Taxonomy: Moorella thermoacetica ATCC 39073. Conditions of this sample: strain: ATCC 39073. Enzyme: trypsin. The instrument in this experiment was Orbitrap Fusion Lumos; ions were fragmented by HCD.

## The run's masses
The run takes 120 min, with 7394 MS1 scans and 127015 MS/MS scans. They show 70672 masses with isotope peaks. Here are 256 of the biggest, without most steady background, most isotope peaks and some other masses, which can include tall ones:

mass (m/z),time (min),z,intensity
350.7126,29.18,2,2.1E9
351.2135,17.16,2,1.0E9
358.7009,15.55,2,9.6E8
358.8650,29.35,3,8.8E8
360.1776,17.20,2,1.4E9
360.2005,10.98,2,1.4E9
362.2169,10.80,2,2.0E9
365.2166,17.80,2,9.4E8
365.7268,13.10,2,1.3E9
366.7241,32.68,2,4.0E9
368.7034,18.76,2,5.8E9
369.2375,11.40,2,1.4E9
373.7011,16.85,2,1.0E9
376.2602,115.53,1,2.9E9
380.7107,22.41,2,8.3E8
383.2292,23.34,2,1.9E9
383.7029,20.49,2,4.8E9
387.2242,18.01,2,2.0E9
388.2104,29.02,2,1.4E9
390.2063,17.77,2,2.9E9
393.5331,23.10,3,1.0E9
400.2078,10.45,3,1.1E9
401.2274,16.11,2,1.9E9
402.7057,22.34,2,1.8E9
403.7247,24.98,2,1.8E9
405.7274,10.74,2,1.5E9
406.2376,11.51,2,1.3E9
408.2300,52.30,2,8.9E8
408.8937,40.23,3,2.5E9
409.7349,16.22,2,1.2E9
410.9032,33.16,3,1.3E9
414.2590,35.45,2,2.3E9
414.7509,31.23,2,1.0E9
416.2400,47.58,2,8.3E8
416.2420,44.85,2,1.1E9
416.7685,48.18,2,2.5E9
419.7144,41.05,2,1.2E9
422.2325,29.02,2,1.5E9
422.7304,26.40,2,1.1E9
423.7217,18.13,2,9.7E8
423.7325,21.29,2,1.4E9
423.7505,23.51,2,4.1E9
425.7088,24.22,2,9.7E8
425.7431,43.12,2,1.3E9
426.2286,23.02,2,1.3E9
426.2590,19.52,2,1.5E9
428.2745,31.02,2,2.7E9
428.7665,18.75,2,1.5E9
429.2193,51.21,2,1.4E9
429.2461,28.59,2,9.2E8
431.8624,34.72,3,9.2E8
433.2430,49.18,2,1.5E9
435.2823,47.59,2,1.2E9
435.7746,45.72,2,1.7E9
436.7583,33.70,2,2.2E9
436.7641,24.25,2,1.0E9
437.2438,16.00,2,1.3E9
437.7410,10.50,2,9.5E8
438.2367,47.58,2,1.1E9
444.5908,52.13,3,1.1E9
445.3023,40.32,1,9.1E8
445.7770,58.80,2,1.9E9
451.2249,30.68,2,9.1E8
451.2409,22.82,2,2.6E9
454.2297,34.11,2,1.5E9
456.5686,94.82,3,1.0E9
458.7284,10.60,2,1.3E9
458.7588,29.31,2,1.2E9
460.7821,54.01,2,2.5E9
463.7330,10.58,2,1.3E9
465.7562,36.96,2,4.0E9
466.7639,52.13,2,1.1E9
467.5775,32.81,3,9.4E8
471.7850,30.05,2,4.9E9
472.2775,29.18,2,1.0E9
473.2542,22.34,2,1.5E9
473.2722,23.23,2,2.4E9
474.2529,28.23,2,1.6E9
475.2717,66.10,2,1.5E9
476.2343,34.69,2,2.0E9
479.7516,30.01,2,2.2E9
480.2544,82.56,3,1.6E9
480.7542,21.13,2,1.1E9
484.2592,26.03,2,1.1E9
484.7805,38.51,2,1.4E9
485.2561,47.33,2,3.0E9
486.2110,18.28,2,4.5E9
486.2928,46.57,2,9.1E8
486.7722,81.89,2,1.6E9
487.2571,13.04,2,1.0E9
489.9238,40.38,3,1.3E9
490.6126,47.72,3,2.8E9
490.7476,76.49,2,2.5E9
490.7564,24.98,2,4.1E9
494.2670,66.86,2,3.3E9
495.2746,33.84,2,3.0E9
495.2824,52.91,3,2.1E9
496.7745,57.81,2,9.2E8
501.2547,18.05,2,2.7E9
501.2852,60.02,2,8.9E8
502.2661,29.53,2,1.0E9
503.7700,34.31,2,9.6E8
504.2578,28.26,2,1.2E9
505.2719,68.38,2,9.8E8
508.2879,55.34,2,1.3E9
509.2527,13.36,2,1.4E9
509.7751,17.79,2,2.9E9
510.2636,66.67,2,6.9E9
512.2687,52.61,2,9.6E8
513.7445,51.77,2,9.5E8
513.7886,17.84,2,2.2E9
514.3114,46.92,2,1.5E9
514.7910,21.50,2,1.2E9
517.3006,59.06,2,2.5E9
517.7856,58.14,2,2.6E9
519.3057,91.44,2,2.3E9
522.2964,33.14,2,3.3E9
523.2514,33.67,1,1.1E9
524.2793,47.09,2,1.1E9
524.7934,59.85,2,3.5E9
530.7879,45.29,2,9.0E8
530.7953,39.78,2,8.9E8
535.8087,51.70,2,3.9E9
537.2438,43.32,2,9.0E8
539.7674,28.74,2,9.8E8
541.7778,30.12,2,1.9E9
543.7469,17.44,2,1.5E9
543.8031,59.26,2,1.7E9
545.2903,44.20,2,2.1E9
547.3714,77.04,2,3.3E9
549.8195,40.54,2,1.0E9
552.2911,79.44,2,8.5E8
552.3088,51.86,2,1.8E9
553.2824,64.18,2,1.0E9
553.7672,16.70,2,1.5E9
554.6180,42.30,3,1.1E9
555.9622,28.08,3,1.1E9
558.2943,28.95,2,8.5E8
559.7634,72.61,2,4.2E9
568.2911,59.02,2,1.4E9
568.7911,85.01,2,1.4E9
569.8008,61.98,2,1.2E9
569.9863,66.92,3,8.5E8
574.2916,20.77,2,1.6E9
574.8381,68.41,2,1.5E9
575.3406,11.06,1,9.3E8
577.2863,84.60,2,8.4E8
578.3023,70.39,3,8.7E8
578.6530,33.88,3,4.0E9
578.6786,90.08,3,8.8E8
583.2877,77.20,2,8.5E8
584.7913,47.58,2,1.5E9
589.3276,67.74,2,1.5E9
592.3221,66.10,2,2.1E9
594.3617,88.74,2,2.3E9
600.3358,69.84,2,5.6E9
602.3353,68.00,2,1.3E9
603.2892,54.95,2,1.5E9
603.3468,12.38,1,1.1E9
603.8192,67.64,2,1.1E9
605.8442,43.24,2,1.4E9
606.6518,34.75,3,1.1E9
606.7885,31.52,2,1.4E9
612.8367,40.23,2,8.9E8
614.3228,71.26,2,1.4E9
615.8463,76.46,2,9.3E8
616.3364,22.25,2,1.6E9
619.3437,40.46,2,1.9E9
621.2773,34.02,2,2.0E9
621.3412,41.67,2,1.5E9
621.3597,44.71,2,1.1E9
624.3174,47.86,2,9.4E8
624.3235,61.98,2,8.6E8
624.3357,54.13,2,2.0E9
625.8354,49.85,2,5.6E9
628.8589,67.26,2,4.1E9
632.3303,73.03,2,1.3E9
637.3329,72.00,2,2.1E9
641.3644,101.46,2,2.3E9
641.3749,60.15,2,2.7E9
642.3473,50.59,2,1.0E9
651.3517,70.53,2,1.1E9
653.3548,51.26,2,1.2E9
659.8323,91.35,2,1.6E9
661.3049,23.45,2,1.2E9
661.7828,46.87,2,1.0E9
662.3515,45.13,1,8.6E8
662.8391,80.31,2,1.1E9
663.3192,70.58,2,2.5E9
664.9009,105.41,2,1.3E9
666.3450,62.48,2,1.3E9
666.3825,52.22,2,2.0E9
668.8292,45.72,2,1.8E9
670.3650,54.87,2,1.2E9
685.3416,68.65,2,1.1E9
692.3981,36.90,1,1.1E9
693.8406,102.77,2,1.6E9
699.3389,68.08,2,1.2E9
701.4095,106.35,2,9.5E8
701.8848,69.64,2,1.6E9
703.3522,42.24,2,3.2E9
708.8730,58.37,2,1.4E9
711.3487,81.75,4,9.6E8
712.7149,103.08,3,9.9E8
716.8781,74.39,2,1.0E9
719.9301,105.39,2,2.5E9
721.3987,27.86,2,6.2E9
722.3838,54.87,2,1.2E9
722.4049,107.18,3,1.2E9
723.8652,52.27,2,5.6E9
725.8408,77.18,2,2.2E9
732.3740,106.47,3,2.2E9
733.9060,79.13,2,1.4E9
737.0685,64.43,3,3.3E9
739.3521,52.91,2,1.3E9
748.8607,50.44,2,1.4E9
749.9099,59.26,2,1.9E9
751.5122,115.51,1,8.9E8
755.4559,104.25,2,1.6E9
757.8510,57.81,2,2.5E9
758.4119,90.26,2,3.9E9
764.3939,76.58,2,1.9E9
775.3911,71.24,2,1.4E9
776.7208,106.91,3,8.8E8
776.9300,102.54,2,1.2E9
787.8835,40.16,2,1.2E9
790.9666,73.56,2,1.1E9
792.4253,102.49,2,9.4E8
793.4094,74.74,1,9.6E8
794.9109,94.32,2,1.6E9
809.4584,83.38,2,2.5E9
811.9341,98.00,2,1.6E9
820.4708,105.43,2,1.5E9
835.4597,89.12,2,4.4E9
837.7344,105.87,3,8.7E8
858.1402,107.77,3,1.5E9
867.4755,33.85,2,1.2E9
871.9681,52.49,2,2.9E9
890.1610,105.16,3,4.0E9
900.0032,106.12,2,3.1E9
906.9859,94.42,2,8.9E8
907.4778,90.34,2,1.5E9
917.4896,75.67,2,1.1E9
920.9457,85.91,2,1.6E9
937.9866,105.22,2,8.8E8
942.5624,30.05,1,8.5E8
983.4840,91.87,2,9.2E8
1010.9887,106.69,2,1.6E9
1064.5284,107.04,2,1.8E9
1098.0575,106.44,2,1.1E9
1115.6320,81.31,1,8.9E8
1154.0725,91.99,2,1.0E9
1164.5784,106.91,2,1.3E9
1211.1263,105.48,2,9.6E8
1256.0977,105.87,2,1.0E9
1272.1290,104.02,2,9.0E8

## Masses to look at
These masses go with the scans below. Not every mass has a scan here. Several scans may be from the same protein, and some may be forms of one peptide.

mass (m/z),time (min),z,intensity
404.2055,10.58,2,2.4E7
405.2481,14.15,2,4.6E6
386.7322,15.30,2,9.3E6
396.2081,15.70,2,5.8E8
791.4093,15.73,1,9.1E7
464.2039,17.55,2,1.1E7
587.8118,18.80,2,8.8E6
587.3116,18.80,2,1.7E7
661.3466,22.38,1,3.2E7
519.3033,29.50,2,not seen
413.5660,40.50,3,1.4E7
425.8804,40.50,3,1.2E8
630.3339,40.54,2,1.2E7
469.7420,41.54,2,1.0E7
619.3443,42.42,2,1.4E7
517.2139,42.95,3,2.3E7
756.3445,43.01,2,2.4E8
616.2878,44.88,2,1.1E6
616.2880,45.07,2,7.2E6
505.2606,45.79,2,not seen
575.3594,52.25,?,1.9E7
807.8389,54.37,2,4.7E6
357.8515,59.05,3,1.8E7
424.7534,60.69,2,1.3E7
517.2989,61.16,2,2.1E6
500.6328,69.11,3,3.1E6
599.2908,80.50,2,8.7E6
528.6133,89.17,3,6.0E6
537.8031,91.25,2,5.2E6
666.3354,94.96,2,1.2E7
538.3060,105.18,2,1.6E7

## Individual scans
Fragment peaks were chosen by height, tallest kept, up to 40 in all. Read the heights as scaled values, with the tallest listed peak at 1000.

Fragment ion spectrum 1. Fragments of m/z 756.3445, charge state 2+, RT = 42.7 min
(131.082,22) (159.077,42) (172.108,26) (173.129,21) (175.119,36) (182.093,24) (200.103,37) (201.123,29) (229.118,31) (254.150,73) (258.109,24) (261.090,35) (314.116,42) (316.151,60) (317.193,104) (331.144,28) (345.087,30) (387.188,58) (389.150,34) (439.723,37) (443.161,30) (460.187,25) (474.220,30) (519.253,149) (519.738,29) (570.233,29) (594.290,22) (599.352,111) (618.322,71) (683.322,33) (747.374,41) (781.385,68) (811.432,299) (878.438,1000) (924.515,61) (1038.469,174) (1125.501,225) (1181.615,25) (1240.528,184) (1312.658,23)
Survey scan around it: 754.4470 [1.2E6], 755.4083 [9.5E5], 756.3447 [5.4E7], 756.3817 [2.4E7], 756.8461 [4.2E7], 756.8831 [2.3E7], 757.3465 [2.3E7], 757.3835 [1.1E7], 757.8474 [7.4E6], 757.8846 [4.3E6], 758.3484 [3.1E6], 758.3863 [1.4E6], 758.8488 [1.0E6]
Suggested sequence: ASLDSC(+57.02)PYVSDAAR
Posterior probability: 0.99
Source protein: Corrinoid/iron-sulfur protein large subunit (acsC, Q07340)
Fragment assignments:
- y8, 878.438
- y10, 1125.501
- y11, 1240.528
- y9, 1038.469
- y5, 519.253
- y3, 317.193
- b3-H2O, 254.150
- y6, 618.322
- y7, 781.385
- int(SLD), 316.151
- b4, 387.188
- b2, 159.077
- y8^2+, 439.723
- y1, 175.119
- int(LD), 229.118
- b5, 474.220
- y9^2+, 519.738
- int(SL), 201.123
- int(DAA), 258.109
- a2, 131.082
- int(SL-CO), 173.129
Probably co-isolated: QAMEQLPDGPVQAK (2+, m/z 756.38): b2 200.103, b3 331.144, b4 460.187, y6 599.352, y8 811.432, y9 924.515, y11 1181.615, y12 1312.658

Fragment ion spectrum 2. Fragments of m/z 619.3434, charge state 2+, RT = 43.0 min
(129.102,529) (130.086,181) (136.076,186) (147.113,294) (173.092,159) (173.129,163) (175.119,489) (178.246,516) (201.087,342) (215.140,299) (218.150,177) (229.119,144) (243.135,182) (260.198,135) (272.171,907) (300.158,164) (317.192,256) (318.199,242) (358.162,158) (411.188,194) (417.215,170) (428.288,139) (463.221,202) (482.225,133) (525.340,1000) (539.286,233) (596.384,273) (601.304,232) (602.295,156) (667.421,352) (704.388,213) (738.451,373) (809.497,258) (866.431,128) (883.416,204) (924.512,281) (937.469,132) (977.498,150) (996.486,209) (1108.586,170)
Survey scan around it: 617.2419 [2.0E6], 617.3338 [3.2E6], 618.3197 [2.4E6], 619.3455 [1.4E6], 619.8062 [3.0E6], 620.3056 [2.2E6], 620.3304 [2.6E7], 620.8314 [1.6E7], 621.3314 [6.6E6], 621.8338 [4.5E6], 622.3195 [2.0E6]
Suggested sequence: EALDAAAAPPIAK
Posterior probability: 0.99
Source protein: Corrinoid/iron-sulfur protein large subunit (acsC, Q07340)
Fragment assignments:
- y5, 525.340
- y1-H2O, 129.102
- y8, 738.451
- y7, 667.421
- b2, 201.087
- y1, 147.113
- y10, 924.512
- y6, 596.384
- y9, 809.497
- b4-H2O, 411.188
- y1-NH3, 130.086
- y2, 218.150
- int(ALD), 300.158
- a2, 173.092
- y4, 428.288
- b5-H2O, 482.225

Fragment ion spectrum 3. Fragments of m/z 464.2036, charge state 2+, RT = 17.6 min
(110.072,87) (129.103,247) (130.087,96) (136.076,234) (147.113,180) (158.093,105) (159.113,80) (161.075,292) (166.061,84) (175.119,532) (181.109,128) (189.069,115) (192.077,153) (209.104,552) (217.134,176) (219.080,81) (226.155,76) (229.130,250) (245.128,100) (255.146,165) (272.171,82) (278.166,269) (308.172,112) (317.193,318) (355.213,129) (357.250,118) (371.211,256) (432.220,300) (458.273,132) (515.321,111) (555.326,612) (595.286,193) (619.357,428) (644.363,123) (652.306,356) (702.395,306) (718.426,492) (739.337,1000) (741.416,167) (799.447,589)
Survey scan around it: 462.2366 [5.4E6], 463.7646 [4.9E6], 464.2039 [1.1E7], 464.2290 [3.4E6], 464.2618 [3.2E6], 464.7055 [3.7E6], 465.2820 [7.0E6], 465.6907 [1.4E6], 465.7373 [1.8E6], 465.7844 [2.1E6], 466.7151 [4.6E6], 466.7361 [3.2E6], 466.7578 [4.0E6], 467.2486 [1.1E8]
Suggested sequence: GMSGYDAAR
Posterior probability: 0.99
Source protein: Stage 0 sporulation protein A homolog (Moth_1964, Q2RH27)
Fragment assignments:
- y7, 739.337
- y1, 175.119
- y6, 652.306
- y3, 317.193
- y4, 432.220
- a2, 161.075
- y2-NH3, 229.130
- imm(Y), 136.076
- y5, 595.286
- b2, 189.069
- y1-NH3, 158.093

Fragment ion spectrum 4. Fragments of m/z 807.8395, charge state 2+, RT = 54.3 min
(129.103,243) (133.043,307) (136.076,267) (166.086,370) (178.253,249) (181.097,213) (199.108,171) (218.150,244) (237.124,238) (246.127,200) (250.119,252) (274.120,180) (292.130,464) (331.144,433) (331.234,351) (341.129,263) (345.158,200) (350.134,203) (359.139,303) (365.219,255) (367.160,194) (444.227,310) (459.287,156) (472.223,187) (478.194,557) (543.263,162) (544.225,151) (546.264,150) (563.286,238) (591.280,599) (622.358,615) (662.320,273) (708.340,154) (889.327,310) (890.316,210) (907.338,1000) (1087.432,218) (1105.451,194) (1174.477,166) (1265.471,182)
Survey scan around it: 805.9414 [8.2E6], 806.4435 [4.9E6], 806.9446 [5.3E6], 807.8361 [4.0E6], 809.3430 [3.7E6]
Suggested sequence: KNC(+57.02)GEC(+57.02)GTPTC(+57.02)LAF
Posterior probability: 0.90
Source protein: Corrinoid/iron-sulfur protein large subunit (acsC, Q07340)
Fragment assignments:
- b8, 907.338
- y1, 166.086
- b8-H2O, 889.327
- imm(C(cam)), 133.043
- int(PTC(+57.02)), 359.139
- int(PTC(+57.02)-H2O), 341.129
- y2, 237.124
- b10-H2O, 1087.432
- b8-NH3, 890.316
- int(C(+57.02)LA), 345.158
- b10, 1105.451
- int(PTC(+57.02)L), 472.223
- b11, 1265.471
- int(PTC(+57.02)LA), 543.263
- y6, 708.340
- b10-H2O^2+, 544.225

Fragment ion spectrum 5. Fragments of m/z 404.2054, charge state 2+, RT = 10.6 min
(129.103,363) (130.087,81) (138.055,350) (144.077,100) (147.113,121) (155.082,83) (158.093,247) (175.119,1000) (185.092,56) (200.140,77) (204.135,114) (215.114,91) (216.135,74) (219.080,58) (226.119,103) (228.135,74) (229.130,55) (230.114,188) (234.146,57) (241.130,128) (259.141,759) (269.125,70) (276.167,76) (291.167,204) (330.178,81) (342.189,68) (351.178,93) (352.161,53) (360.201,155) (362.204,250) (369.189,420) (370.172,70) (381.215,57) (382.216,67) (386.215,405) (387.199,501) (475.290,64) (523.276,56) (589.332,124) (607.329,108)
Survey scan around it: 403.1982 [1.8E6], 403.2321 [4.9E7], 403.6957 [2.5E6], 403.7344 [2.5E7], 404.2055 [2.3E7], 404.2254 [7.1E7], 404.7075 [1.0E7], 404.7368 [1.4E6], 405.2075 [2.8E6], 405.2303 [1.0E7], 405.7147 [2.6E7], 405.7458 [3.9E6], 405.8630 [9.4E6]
Suggested sequence: AM(+15.99)NLASGK
Posterior probability: 0.90
Source protein: Corrinoid/iron-sulfur protein large subunit (acsC, Q07340)
Fragment assignments:
- y1-H2O, 129.103
- y4, 362.204
- y3, 291.167
- y6, 589.332
- y1, 147.113
- y2, 204.135
- b2-CH4SO, 155.082
- y1-NH3, 130.087
- b3-CH4SO, 269.125
- y5, 475.290
- b2, 219.080

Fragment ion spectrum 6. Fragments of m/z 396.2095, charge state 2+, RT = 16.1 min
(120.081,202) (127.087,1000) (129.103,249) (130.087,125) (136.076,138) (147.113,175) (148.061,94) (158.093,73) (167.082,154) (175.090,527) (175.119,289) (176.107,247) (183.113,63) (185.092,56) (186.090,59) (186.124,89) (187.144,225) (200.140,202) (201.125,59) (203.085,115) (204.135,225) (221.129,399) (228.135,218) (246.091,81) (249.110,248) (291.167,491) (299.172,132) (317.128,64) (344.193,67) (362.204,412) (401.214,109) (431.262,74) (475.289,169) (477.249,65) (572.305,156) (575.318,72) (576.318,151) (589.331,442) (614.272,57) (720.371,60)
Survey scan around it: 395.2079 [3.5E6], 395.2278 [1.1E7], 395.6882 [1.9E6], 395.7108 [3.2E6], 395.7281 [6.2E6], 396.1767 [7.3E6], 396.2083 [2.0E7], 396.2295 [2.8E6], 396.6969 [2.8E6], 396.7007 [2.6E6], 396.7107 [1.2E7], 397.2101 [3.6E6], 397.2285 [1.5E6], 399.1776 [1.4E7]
Relative to scan 5, the neutral mass is about 15.99 Da lighter. Shared peaks include that scan's y1, y2, y3, y4, y5 and y6. Shifted by that mass: that scan's b2 to 203.085.
Suggested sequence: AMNLASGK
Posterior probability: 0.99
Source protein: Corrinoid/iron-sulfur protein large subunit (acsC, Q07340)
Fragment assignments:
- a2, 175.090
- y3, 291.167
- y6, 589.331
- y4, 362.204
- y1-H2O, 129.103
- y2, 204.135
- y1, 147.113
- y5, 475.289
- y6-NH3, 572.305
- int(NLA), 299.172
- y1-NH3, 130.087
- b2, 203.085
- y2-H2O, 186.124
- y4-H2O, 344.193
- b3, 317.128
- y7, 720.371

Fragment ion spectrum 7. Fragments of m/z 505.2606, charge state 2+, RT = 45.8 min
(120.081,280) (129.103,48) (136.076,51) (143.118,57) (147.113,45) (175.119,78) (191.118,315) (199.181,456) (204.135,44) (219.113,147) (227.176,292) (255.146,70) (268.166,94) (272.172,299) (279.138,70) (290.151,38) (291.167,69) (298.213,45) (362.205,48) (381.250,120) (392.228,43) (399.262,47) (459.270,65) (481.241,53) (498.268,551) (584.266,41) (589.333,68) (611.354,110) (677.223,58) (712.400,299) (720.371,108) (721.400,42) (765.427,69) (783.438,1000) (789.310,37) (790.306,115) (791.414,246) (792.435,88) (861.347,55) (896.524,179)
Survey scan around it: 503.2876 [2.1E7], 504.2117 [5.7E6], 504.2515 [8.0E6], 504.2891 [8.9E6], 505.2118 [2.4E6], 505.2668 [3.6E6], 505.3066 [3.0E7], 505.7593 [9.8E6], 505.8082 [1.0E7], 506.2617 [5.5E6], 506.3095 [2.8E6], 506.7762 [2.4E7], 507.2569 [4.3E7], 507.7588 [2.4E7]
Compared with scan 6, this peptide measures about 218.10 Da heavier. Shared peaks include that scan's y1, y2, y3, y4, y6 and y7.
Suggested sequence: AFAMNLASGK
Posterior probability: 0.99
Source protein: Corrinoid/iron-sulfur protein large subunit (acsC, Q07340)
Fragment assignments:
- a2, 191.118
- imm(F), 120.081
- y8, 791.414
- b2, 219.113
- y7, 720.371
- y3, 291.167
- y6, 589.333
- y4, 362.205
- y1-H2O, 129.103
- y1, 147.113
- y2, 204.135
- b3, 290.151

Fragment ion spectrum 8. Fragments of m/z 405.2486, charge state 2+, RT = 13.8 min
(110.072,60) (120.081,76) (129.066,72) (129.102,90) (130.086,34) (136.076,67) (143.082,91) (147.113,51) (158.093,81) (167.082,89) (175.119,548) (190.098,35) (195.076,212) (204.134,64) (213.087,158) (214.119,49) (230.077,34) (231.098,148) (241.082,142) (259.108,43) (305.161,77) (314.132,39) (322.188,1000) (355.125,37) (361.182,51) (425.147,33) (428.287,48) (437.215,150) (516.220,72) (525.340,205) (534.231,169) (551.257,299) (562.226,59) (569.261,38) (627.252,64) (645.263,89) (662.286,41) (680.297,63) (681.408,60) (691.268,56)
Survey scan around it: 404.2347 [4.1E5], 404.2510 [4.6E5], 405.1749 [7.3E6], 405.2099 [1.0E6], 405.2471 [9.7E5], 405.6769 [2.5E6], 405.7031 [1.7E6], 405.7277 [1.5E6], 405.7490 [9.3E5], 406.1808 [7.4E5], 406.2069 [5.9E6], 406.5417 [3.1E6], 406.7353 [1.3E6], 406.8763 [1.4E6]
Compared with scan 2, this peptide measures about 428.19 Da lighter. Recurring here: that scan's y1, y4 and y5.
Suggested sequence: AAAAPPIAK
Posterior probability: 0.85
Other possibilities: anything else - 0.15
Source protein: Corrinoid/iron-sulfur protein large subunit (acsC, Q07340)
Fragment assignments:
- y5, 525.340
- b2, 143.082
- y1-H2O, 129.102
- y1, 147.113
- b3, 214.119
- y4, 428.287
- y1-NH3, 130.086

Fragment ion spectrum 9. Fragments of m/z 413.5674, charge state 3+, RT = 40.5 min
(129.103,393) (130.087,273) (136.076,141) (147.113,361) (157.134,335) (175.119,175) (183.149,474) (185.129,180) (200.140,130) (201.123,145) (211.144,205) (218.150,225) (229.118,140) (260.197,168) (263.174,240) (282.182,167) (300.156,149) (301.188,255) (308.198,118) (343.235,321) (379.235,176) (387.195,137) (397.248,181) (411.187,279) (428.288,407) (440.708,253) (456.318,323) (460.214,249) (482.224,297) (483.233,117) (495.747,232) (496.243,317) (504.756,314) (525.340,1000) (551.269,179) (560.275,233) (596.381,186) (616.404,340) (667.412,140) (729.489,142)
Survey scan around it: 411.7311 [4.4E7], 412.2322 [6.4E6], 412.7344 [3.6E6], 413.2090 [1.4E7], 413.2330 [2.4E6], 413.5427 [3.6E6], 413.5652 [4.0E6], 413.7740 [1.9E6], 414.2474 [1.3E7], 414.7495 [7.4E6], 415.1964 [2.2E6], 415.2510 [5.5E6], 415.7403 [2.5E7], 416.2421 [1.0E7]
Suggested sequence: EALDAAAAPPIAK selected as M+1
Posterior probability: 0.99
Source protein: Corrinoid/iron-sulfur protein large subunit (acsC, Q07340)
Fragment assignments:
- y5, 525.340
- y4, 428.288
- y1-H2O, 129.103
- y1, 147.113
- b5-H2O, 482.224
- b4-H2O, 411.187
- y1-NH3, 130.087
- y5^2+, 263.174
- y2, 218.150
- y6, 596.381
- int(APPI), 379.235
- int(PIA), 282.182
- int(ALD), 300.156
- y2-NH3, 201.123
- y7, 667.412
- y2-H2O, 200.140
- int(PPI), 308.198

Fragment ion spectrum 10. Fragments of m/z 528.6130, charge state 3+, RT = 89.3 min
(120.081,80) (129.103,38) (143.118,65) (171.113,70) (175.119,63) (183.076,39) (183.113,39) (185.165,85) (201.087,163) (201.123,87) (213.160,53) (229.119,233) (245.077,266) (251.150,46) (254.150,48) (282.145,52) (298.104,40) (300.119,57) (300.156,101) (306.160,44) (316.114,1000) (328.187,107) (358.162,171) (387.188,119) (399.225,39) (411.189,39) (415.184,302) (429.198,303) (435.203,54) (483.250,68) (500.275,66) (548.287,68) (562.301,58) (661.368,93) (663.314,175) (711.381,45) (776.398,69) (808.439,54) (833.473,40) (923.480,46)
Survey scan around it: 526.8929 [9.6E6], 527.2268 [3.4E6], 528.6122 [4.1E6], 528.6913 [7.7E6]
Suggested sequence: LHPDVVFLDIEMR
Posterior probability: 0.99
Source protein: Stage 0 sporulation protein A homolog (Moth_1964, Q2RH27)
Fragment assignments:
- y5, 663.314
- b6, 661.368
- imm(F), 120.081
- y6, 776.398
- y4, 548.287
- y1, 175.119
- b5, 562.301
- y3, 435.203
- b7, 808.439
- b2, 251.150
- y2, 306.160

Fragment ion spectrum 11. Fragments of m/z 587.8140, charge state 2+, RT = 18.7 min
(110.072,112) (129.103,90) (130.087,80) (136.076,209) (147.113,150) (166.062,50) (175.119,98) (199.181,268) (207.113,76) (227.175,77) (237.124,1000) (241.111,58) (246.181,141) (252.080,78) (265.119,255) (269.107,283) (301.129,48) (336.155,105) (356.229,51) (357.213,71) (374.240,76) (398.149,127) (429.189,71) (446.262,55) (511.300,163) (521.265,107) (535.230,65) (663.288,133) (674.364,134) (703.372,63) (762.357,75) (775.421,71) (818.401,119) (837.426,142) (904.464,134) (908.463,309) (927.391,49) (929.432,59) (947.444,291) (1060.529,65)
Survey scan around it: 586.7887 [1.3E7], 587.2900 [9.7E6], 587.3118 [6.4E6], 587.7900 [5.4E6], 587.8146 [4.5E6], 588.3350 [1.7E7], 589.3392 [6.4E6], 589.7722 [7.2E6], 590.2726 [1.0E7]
Suggested sequence: LLEDNQQSVK selected as M+1
Posterior probability: 0.95
Other possibilities: LLEDNQSQVK selected as M+1 - 0.05
Source protein: Stage 0 sporulation protein A homolog (Moth_1964, Q2RH27)
Fragment assignments, taking the likeliest candidate:
- y8, 947.444
- a2, 199.181
- y1, 147.113
- y2, 246.181
- y7, 818.401
- y1-H2O, 129.103
- y1-NH3, 130.087
- b2, 227.175
- y9, 1060.529
- y6, 703.372
- y8-H2O, 929.432

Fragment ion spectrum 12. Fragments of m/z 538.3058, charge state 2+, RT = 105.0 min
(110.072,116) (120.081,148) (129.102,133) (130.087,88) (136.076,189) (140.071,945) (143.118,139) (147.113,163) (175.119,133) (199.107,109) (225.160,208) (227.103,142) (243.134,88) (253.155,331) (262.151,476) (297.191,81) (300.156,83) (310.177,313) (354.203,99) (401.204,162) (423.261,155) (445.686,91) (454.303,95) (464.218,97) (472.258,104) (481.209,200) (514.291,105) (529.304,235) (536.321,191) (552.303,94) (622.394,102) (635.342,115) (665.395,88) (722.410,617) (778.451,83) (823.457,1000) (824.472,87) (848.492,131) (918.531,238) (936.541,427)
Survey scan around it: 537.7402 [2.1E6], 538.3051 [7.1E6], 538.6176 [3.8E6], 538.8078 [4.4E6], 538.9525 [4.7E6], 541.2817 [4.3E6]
Suggested sequence: (+42.01)-PLTGLEIYK
Posterior probability: 0.99
Source protein: Corrinoid/iron-sulfur protein large subunit (acsC, Q07340)
Fragment assignments:
- y7, 823.457
- b1, 140.071
- y6, 722.410
- y8, 936.541
- b2, 253.155
- y2, 310.177
- y8-H2O, 918.531
- parent-H2O^2+, 529.304
- a2, 225.160
- imm(Y), 136.076
- y1, 147.113
- int(TGLE), 401.204
- y3, 423.261
- y1-H2O, 129.102
- b6-H2O, 635.342
- b3, 354.203
- y4, 552.303
- y1-NH3, 130.087
- int(LE), 243.134
- y5, 665.395
- int(GLE), 300.156

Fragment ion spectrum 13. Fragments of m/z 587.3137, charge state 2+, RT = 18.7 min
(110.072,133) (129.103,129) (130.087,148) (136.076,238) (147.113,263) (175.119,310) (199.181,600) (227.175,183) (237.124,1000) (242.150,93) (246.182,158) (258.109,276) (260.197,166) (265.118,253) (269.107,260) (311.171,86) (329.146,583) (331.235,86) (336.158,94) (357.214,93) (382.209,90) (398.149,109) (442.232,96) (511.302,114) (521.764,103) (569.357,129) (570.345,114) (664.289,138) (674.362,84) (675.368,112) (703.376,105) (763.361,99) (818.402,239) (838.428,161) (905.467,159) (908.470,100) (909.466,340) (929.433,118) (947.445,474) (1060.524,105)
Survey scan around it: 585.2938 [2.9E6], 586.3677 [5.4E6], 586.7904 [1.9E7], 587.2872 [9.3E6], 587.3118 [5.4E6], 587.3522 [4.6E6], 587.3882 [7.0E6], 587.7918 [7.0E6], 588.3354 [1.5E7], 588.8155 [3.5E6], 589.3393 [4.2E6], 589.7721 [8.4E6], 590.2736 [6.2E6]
Suggested sequence: LLEDNQQSVK
Posterior probability: 0.90
Source protein: Stage 0 sporulation protein A homolog (Moth_1964, Q2RH27)
Fragment assignments:
- a2, 199.181
- y8, 947.445
- y1, 147.113
- y7, 818.402
- b2, 227.175
- y2, 246.182
- y1-NH3, 130.087
- y1-H2O, 129.103
- y8-H2O, 929.433
- y6, 703.376
- y9, 1060.524
- y9-H2O^2+, 521.764

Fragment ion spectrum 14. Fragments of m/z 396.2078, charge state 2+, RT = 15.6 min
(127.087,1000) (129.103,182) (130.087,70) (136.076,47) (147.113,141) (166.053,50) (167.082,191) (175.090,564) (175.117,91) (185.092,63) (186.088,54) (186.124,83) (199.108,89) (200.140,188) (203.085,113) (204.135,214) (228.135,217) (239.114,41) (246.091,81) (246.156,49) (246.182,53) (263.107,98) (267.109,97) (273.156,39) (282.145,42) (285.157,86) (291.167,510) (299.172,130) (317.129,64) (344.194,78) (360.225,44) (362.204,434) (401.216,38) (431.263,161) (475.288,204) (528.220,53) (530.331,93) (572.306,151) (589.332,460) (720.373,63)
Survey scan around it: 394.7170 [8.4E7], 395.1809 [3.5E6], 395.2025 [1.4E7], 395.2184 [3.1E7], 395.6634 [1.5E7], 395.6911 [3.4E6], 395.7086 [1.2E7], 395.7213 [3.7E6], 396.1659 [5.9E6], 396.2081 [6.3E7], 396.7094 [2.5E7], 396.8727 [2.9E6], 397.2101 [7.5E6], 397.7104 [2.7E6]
Same precursor as scan 6 and at about the same time. The peaks in common include that scan's b3, y1, y2, y3, y4, y5, y6 and y7.
Suggested sequence: AMNLASGK
Posterior probability: 0.99
Source protein: Corrinoid/iron-sulfur protein large subunit (acsC, Q07340)
Fragment assignments:
- a2, 175.090
- y3, 291.167
- y6, 589.332
- y4, 362.204
- int(NL), 228.135
- y2, 204.135
- y5, 475.288
- int(NL-CO), 200.140
- y1-H2O, 129.103
- y6-NH3, 572.306
- y1, 147.113
- int(NLA), 299.172
- b2, 203.085
- y2-H2O, 186.124
- int(MN), 246.091
- y4-H2O, 344.194
- y1-NH3, 130.087
- b3, 317.129
- y7, 720.373
- y3-H2O, 273.156

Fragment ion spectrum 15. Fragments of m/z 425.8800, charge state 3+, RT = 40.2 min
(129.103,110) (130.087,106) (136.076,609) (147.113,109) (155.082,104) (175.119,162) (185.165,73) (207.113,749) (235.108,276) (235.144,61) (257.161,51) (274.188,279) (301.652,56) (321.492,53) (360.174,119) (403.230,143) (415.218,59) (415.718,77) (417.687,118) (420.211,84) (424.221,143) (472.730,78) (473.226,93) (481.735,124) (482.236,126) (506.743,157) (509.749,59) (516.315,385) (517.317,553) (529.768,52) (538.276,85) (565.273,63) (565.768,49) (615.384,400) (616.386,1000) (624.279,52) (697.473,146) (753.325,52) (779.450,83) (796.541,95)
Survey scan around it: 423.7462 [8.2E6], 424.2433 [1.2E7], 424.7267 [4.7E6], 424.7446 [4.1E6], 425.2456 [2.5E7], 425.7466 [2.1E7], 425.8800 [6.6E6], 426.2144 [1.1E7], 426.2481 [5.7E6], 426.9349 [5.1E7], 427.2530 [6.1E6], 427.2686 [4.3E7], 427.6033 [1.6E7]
Suggested sequence: EALDAAAAPPIAK plus a calcium ion in place of two protons (+37.947 Da), site not determined
Posterior probability: 0.30
Other possibilities: anything else - 0.70
Source protein: Corrinoid/iron-sulfur protein large subunit (acsC, Q07340), if the peptide is right
Fragment assignments:
- y10^2+ iso1, 482.236
- y10^2+, 481.735
- y1-H2O, 129.103
- y1, 147.113
- y1-NH3, 130.087
- y10-NH3^2+, 473.226
- y11^2+, 538.276
- parent-NH3^3+, 420.211
- y10-H2O^2+, 472.730
- y12-NH3^2+, 565.273
- y10^3+, 321.492
- y11-NH3^2+, 529.768

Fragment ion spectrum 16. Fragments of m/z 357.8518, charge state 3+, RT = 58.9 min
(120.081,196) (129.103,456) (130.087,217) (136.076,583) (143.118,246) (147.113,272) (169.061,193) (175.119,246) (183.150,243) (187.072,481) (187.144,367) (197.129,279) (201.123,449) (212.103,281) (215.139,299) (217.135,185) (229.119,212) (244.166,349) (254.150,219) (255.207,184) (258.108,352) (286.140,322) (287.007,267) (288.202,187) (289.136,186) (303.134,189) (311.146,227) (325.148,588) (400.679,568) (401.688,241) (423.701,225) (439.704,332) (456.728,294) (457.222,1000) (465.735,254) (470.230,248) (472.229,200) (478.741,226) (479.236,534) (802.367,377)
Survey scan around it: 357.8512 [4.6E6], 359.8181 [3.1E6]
Suggested sequence: no reliable match

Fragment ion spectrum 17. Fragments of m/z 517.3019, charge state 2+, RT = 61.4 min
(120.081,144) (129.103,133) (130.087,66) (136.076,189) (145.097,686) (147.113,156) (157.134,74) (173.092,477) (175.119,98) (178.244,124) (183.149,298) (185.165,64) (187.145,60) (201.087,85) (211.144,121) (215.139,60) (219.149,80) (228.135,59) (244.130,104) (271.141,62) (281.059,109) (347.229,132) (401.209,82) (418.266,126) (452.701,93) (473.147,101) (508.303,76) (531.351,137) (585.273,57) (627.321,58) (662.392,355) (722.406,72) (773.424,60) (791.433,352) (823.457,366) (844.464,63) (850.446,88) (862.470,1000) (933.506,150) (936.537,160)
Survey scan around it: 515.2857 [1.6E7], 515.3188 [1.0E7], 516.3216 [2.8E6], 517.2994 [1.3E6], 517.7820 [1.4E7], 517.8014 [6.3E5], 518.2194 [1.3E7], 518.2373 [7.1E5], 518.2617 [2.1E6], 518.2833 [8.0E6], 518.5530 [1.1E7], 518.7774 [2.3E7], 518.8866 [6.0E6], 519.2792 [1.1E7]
Against scan 12, this peptide measures about 42.01 Da lighter. Shared peaks include scan 12's y1, y6, y7 and y8. Shifted by that mass: scan 12's b2 to 211.144.
Suggested sequence: PLTGLEIYK
Posterior probability: 0.99
Source protein: Corrinoid/iron-sulfur protein large subunit (acsC, Q07340)
Fragment assignments:
- y7, 823.457
- a2, 183.149
- imm(Y), 136.076
- y8, 936.537
- y1, 147.113
- y1-H2O, 129.103
- b2, 211.144
- y6, 722.406
- y1-NH3, 130.087
Probably co-isolated: TAAEMLASLK (2+, m/z 517.78): b2 173.092, b3 244.130, y3 347.229, y4 418.266, y5 531.351, y6 662.392, y7 791.433, y8 862.470, y9 933.506

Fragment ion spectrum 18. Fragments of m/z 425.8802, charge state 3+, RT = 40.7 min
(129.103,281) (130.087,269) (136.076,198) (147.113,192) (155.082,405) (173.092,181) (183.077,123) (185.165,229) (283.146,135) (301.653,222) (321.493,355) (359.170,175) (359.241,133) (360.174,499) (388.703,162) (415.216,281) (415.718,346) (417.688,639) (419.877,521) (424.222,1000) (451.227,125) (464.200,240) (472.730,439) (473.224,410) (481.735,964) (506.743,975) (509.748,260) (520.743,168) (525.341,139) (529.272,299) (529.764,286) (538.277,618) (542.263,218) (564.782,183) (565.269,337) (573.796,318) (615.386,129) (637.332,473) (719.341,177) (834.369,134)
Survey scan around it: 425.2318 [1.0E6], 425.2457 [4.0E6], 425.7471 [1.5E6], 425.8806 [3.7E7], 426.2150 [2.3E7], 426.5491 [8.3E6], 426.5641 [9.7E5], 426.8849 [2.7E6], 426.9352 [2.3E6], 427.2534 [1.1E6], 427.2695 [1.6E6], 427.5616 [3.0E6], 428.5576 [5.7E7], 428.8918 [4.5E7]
Suggested sequence: no confident match

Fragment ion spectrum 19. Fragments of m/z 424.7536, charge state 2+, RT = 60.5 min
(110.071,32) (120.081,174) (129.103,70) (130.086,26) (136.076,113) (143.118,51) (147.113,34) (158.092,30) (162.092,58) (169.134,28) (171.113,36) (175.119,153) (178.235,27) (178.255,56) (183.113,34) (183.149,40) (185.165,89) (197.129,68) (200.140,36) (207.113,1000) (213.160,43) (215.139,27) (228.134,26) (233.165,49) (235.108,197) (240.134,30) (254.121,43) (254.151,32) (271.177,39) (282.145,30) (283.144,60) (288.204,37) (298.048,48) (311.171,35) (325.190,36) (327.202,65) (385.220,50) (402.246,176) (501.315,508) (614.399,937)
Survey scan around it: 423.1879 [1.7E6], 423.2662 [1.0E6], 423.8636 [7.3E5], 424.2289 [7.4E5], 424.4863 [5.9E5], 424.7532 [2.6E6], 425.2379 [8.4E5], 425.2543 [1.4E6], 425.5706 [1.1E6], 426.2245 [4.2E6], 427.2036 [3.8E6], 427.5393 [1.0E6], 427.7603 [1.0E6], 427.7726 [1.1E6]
Suggested sequence: SFLVNLR
Posterior probability: 0.99
Source protein: Stage 0 sporulation protein A homolog (Moth_1964, Q2RH27)
Fragment assignments:
- a2, 207.113
- y5, 614.399
- y4, 501.315
- b2, 235.108
- y3, 402.246
- imm(F), 120.081
- y1, 175.119
- int(LV-CO), 185.165
- int(LVN), 327.202
- y3-NH3, 385.220
- int(LV), 213.160
- y2-NH3, 271.177
- y2, 288.204
- int(NL-CO), 200.140
- y1-NH3, 158.092
- int(NL), 228.134

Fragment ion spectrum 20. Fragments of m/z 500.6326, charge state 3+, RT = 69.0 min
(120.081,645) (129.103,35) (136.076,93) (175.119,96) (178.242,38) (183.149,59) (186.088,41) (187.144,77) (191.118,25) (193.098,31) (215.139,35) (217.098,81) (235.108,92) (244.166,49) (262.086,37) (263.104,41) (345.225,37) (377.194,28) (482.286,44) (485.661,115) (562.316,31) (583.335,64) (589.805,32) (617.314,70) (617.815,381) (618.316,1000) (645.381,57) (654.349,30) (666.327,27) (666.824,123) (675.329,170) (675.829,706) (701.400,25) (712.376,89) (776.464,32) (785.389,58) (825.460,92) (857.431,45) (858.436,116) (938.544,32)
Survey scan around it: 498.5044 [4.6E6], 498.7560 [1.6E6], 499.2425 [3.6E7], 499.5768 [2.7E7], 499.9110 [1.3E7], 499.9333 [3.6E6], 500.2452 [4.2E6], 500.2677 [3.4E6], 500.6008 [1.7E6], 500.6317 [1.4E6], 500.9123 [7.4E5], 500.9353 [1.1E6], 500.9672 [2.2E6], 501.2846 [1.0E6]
Suggested sequence: PLTGLEIYKQLPK
Posterior probability: 0.90
Source protein: Corrinoid/iron-sulfur protein large subunit (acsC, Q07340)
Fragment assignments:
- imm(Y), 136.076
- a2, 183.149
- y11^2+, 645.381
- y2, 244.166
- y1-H2O, 129.103
- y6, 776.464
Probably co-isolated: M(+15.99)NLGQILETHLGR (3+, m/z 499.93): y1 175.119, b2 262.086, y3 345.225, y4 482.286, y5 583.335, y6 712.376, y7 825.460, y8 938.544

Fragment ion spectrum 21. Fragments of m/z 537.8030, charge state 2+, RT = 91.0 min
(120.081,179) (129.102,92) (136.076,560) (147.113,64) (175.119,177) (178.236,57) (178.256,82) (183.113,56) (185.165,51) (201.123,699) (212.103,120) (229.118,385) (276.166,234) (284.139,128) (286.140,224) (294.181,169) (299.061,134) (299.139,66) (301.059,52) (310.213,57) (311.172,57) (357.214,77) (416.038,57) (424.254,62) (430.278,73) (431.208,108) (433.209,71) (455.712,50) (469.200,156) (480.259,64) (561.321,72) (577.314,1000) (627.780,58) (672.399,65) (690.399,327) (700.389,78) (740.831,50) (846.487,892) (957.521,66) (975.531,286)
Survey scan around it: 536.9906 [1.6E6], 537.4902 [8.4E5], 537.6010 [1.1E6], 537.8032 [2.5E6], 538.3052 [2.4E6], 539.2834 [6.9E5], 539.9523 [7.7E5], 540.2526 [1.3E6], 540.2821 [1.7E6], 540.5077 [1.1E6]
Suggested sequence: VEGVLPWFK
Posterior probability: 0.99
Source protein: Stage 0 sporulation protein A homolog (Moth_1964, Q2RH27)
Fragment assignments:
- y4, 577.314
- y7, 846.487
- a2, 201.123
- b2, 229.118
- y5, 690.399
- y8, 975.531
- b3, 286.140
- imm(F), 120.081
- y2, 294.181
- int(PW), 284.139
- int(PWF), 431.208
- y1-H2O, 129.102
- y8-H2O, 957.521
- y3, 480.259
- y1, 147.113
- int(VLP), 310.213

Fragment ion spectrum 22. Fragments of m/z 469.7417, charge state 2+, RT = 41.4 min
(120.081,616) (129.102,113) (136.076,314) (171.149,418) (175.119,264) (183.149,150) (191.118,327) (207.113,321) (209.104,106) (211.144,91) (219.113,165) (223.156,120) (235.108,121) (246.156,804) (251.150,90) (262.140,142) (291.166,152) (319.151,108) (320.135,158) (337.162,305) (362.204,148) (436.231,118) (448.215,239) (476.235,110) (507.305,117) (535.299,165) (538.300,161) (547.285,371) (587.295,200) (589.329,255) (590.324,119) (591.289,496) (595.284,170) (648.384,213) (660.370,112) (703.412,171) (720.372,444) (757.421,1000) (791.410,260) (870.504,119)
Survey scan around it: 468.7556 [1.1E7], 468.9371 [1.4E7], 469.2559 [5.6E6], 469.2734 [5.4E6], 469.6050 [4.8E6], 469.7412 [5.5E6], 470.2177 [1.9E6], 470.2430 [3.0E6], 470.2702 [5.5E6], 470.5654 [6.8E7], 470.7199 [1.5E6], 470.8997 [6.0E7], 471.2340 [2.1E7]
Against scan 7, the neutral mass is about 71.04 Da lighter. Recurring here: scan 7's y3, y4, y6, y7 and y8. Shifted by that mass: scan 7's b3 to 219.113 (b2 here).
Suggested sequence: FAMNLASGK
Posterior probability: 0.99
Source protein: Corrinoid/iron-sulfur protein large subunit (acsC, Q07340)
Fragment assignments:
- imm(F), 120.081
- y7, 720.372
- a2, 191.118
- y8, 791.410
- y6, 589.329
- b2, 219.113
- y3, 291.166
- y4, 362.204
- y1-H2O, 129.102

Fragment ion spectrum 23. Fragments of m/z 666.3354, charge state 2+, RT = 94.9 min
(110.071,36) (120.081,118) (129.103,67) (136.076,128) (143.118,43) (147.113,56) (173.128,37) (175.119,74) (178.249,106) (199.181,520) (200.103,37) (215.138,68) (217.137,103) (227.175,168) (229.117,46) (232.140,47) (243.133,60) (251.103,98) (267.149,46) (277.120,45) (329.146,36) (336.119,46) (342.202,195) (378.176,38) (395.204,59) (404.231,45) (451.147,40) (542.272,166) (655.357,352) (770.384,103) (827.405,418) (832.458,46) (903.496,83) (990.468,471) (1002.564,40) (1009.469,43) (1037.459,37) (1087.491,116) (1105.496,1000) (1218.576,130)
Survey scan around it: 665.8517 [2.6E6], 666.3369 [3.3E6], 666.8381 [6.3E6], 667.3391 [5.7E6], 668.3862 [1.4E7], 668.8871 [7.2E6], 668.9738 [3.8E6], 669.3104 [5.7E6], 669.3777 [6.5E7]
Suggested sequence: LLDYGDIFYGR
Posterior probability: 0.99
Source protein: Stage 0 sporulation protein A homolog (Moth_1964, Q2RH27)
Fragment assignments:
- y9, 1105.496
- a2, 199.181
- y8, 990.468
- y7, 827.405
- y5, 655.357
- b3, 342.202
- b2, 227.175
- y4, 542.272
- y10, 1218.576
- imm(Y), 136.076
- imm(F), 120.081
- y9-H2O, 1087.491
- y6, 770.384
- y1, 175.119
- y3, 395.204
- y2, 232.140
- int(LD), 229.117
- int(DYG), 336.119
- int(DYGD), 451.147
- y3-NH3, 378.176
Probably co-isolated: AGAEVALSEVWAK (2+, m/z 665.85): y1 147.113, b3 200.103, b4 329.146, y3 404.231, y7 832.458, y8 903.496, y9 1002.564

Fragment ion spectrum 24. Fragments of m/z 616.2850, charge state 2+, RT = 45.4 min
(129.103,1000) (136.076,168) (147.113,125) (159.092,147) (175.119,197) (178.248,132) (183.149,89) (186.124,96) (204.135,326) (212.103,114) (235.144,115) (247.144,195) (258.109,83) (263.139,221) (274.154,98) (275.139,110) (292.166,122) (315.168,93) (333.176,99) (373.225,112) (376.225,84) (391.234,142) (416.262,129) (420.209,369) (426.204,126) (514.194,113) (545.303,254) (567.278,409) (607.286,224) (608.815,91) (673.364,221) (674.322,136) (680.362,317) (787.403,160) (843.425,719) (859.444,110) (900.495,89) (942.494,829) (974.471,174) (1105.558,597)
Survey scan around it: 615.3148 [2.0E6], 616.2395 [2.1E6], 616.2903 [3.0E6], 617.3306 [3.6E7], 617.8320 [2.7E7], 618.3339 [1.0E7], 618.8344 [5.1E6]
Suggested sequence: QEDWQEAVAR
Posterior probability: 0.90
Source protein: Stage 0 sporulation protein A homolog (Moth_1964, Q2RH27)
Fragment assignments:
- y5, 545.303
- parent-H2O^2+, 607.286
- y6, 673.364
- y1, 175.119
- y8, 974.471
- imm(W), 159.092
- y4, 416.262
- y7, 859.444
- b2, 258.109

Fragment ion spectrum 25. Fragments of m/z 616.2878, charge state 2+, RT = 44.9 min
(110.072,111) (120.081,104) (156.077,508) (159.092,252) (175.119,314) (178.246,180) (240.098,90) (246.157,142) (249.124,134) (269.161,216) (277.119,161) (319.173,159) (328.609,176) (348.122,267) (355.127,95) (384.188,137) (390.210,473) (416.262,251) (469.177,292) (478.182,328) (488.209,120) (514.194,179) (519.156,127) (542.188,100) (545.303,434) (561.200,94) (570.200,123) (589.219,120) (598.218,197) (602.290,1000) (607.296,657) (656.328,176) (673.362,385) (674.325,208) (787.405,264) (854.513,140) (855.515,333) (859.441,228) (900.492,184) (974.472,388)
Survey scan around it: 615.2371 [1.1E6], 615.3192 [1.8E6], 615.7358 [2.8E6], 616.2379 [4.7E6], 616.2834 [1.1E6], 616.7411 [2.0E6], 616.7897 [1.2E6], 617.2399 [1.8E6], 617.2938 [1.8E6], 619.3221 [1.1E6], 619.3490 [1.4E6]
Same precursor as scan 24. The peaks in common include scan 24's y1, y4, y5, y6, y7 and y8.
Suggested sequence: QEDWQEAVAR
Posterior probability: 0.99
Source protein: Stage 0 sporulation protein A homolog (Moth_1964, Q2RH27)
Fragment assignments:
- y5, 545.303
- y8, 974.472
- y6, 673.362
- y1, 175.119
- imm(W), 159.092
- y4, 416.262
- y7, 859.441
- y2, 246.157
- b4-NH3, 542.188
- b3-H2O, 355.127
- b2-H2O, 240.098

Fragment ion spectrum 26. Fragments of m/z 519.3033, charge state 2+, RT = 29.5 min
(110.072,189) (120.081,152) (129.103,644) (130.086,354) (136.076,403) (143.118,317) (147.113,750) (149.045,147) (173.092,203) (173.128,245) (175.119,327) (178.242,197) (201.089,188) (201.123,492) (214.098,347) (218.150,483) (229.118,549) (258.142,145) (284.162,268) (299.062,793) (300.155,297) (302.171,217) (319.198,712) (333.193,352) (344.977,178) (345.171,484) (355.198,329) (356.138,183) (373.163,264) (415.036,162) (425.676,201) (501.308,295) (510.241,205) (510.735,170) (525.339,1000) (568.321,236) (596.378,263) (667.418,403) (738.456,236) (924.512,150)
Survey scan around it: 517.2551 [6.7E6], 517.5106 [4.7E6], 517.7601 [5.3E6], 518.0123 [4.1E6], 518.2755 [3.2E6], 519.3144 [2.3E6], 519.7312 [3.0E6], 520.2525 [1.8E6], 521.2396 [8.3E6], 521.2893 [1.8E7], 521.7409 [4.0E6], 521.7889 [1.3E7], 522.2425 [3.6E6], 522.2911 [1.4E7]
Relative to scan 2, this peptide measures about 200.08 Da lighter. Recurring here: scan 2's y1, y2, y5, y6, y7, y8 and y10.
Suggested sequence: LDAAAAPPIAK
Posterior probability: 0.99
Source protein: Corrinoid/iron-sulfur protein large subunit (acsC, Q07340)
Fragment assignments:
- y5, 525.339
- y1, 147.113
- y1-H2O, 129.103
- b2, 229.118
- a2, 201.123
- y2, 218.150
- y7, 667.418
- y1-NH3, 130.086
- b3, 300.155
- y6, 596.378
- y8, 738.456
- y10, 924.512

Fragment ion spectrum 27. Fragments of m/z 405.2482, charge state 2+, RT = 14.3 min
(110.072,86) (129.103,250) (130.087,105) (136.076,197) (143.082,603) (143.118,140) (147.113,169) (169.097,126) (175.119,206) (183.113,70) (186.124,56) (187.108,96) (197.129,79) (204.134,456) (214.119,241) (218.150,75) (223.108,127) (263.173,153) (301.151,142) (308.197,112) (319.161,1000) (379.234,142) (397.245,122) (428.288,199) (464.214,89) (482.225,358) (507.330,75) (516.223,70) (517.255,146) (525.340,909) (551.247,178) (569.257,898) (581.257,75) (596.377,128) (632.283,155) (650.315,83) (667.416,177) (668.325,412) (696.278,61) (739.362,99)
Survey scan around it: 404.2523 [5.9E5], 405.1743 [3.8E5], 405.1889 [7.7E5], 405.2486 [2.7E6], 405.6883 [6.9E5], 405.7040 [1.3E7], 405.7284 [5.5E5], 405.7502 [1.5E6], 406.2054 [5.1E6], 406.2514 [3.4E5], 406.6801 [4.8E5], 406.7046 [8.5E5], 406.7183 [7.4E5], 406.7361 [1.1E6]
The same precursor as scan 8 and at about the same time. Shared peaks include that scan's b2, b3, y1, y4 and y5.
Suggested sequence: AAAAPPIAK
Posterior probability: 0.99
Source protein: Corrinoid/iron-sulfur protein large subunit (acsC, Q07340)
Fragment assignments:
- y5, 525.340
- b2, 143.082
- y1-H2O, 129.103
- b3, 214.119
- y4, 428.288
- y7, 667.416
- y1, 147.113
- y5^2+, 263.173
- int(APPI), 379.234
- y6, 596.377
- int(PPI), 308.197
- y1-NH3, 130.087
- y2, 218.150
- a3, 186.124

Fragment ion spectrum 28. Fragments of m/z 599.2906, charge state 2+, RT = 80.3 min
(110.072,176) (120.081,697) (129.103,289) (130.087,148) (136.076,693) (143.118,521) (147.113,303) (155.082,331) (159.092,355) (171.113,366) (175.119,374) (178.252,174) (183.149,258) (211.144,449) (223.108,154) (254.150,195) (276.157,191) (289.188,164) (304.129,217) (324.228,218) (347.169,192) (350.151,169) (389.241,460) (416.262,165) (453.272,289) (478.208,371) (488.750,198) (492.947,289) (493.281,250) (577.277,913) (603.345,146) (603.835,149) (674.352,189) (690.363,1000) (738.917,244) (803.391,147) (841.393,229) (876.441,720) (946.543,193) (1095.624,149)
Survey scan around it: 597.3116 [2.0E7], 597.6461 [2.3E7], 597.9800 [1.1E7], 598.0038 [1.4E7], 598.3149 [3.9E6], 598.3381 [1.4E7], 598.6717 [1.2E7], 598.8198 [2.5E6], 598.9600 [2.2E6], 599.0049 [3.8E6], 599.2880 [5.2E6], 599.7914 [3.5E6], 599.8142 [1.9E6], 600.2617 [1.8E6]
Suggested sequence: GTYWLVMGDR
Posterior probability: 0.99
Source protein: Stage 0 sporulation protein A homolog (Moth_1964, Q2RH27)
Fragment assignments:
- y6, 690.363
- y5, 577.277
- y7, 876.441
- imm(Y), 136.076
- y1, 175.119
- y4, 478.208
- imm(W), 159.092
- b3-H2O, 304.129
- y3, 347.169

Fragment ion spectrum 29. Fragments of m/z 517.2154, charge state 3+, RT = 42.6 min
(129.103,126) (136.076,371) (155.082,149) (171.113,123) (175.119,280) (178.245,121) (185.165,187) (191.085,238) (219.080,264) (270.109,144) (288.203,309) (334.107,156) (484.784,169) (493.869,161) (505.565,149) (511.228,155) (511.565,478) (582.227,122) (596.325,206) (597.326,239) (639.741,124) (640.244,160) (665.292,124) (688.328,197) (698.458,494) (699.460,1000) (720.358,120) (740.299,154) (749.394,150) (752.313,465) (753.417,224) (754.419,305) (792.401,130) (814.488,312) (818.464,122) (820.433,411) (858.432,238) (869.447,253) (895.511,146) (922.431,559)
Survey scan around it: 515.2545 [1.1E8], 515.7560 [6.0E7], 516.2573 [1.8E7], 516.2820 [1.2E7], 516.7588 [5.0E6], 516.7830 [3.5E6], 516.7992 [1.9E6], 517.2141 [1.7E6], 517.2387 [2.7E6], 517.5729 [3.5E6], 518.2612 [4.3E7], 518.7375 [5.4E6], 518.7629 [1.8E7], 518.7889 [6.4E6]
Suggested sequence: ASLDSC(+57.02)PYVSDAAR and a calcium ion in place of two protons (+37.947 Da), position not fixed by the fragments
Posterior probability: 0.35
Other possibilities: anything else - 0.65
Source protein: Corrinoid/iron-sulfur protein large subunit (acsC, Q07340), if the peptide is right
Fragment assignments:
- imm(Y), 136.076
- y1, 175.119
- y11^2+ iso1, 640.244
- y11^2+, 639.741
- y10^2+, 582.227

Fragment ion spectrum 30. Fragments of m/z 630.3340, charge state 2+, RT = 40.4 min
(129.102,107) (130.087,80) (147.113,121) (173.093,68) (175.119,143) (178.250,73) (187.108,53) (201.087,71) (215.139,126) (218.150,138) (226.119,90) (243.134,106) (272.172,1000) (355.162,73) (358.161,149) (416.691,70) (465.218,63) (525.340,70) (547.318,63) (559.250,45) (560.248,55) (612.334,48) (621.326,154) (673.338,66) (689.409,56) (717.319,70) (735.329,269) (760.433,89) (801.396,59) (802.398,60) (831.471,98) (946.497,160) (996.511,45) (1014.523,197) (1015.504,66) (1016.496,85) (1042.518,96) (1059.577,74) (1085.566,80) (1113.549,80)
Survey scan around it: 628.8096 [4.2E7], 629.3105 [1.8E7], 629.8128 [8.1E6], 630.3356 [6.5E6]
Suggested sequence: not identified

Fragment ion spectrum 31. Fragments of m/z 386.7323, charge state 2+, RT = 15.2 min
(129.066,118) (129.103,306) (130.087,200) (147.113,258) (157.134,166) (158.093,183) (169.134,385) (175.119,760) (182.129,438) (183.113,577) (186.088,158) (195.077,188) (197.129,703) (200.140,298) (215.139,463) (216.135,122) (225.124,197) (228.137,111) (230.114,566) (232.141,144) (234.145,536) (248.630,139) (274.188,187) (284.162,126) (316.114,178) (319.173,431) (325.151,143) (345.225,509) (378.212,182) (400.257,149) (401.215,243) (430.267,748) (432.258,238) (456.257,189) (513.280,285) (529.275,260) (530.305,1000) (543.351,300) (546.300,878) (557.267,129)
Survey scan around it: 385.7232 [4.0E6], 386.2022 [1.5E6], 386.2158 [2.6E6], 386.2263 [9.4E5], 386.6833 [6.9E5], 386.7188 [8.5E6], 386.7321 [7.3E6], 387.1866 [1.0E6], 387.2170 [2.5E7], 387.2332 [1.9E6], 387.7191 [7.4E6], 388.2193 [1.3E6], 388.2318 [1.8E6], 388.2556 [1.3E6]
Suggested sequence: TQIPVSK
Posterior probability: 0.95
Source protein: Stage 0 sporulation protein A homolog (Moth_1964, Q2RH27)
Fragment assignments:
- y4, 430.267
- b2, 230.114
- y2, 234.145
- y1-H2O, 129.103
- y5, 543.351
- y1, 147.113
- y1-NH3, 130.087
- int(PVS), 284.162
- y2-H2O, 216.135

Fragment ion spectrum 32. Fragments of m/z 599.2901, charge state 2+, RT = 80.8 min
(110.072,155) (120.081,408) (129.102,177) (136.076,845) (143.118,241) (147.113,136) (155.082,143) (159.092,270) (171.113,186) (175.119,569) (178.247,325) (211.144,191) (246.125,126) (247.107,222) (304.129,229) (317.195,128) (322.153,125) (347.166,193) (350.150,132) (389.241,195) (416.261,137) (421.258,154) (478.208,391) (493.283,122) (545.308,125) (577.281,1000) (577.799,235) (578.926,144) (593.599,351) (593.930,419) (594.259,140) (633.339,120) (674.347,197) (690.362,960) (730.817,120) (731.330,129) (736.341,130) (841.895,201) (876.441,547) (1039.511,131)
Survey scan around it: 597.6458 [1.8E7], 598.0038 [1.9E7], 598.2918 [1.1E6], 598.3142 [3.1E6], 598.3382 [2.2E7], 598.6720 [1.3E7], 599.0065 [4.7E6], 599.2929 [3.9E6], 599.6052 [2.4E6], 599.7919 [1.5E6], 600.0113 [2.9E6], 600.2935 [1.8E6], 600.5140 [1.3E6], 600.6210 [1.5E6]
Same precursor as scan 28. Shared peaks include scan 28's y1, y3, y4, y5, y6 and y7.
Suggested sequence: GTYWLVMGDR
Posterior probability: 0.99
Source protein: Stage 0 sporulation protein A homolog (Moth_1964, Q2RH27)
Fragment assignments:
- y5, 577.281
- y6, 690.362
- imm(Y), 136.076
- y1, 175.119
- y7, 876.441
- y4, 478.208
- imm(W), 159.092
- b3-H2O, 304.129
- y3, 347.166
- int(YW), 350.150
- y8, 1039.511
- int(YW-CO), 322.153

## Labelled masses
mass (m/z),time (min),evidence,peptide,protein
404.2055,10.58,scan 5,AM(+15.99)NLASGK,acsC
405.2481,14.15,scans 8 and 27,AAAAPPIAK,acsC
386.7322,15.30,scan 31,TQIPVSK,Stage 0 sporulation protein A homolog (Q2RH27)
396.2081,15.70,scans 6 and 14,AMNLASGK,acsC
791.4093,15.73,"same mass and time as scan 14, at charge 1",AMNLASGK,acsC
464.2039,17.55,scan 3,GMSGYDAAR,Stage 0 sporulation protein A homolog (Q2RH27)
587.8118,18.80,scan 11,LLEDNQQSVK selected as M+1,Stage 0 sporulation protein A homolog (Q2RH27)
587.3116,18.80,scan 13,LLEDNQQSVK,Stage 0 sporulation protein A homolog (Q2RH27)
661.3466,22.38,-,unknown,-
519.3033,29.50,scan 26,LDAAAAPPIAK,acsC
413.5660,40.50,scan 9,EALDAAAAPPIAK selected as M+1,acsC
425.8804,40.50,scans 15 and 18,"EALDAAAAPPIAK and a calcium ion in place of two protons (+37.947 Da), position not fixed by the fragments (only a guess)","acsC, if the peptide is right"
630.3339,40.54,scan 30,unknown,-
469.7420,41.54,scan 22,FAMNLASGK,acsC
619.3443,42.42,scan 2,EALDAAAAPPIAK,acsC
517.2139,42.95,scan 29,"ASLDSC(+57.02)PYVSDAAR and a calcium ion in place of two protons (+37.947 Da), position not fixed by the fragments (only a guess)","acsC, if the peptide is right"
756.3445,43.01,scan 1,ASLDSC(+57.02)PYVSDAAR,acsC
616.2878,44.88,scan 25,QEDWQEAVAR,Stage 0 sporulation protein A homolog (Q2RH27)
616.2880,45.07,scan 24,QEDWQEAVAR,Stage 0 sporulation protein A homolog (Q2RH27)
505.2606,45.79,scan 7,AFAMNLASGK,acsC
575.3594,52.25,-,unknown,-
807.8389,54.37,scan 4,KNC(+57.02)GEC(+57.02)GTPTC(+57.02)LAF,acsC
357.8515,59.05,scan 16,unknown,-
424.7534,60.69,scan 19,SFLVNLR,Stage 0 sporulation protein A homolog (Q2RH27)
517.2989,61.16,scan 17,PLTGLEIYK,acsC
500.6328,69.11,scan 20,PLTGLEIYKQLPK,acsC
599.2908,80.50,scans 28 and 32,GTYWLVMGDR,Stage 0 sporulation protein A homolog (Q2RH27)
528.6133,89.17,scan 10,LHPDVVFLDIEMR,Stage 0 sporulation protein A homolog (Q2RH27)
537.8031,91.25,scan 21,VEGVLPWFK,Stage 0 sporulation protein A homolog (Q2RH27)
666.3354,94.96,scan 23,LLDYGDIFYGR,Stage 0 sporulation protein A homolog (Q2RH27)
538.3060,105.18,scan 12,(+42.01)-PLTGLEIYK,acsC

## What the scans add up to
- Scans 1, 2, 4, 5, 6, 7, 8, 9, 12, 14, 17, 20, 22, 26 and 27: 10 peptides of Corrinoid/iron-sulfur protein large subunit (acsC, Q07340). These scans cover residues 2-63 of its 446 residues. Scans 15 and 29 may belong here too.
- Scans 3, 10, 11, 13, 19, 21, 23, 24, 25, 28, 31 and 32: 9 peptides of Stage 0 sporulation protein A homolog (Moth_1964, Q2RH27). These scans cover residues 47-68, 124-133, 137-146, 158-168, 207-213, 215-233 and 236-242 of its 255 residues.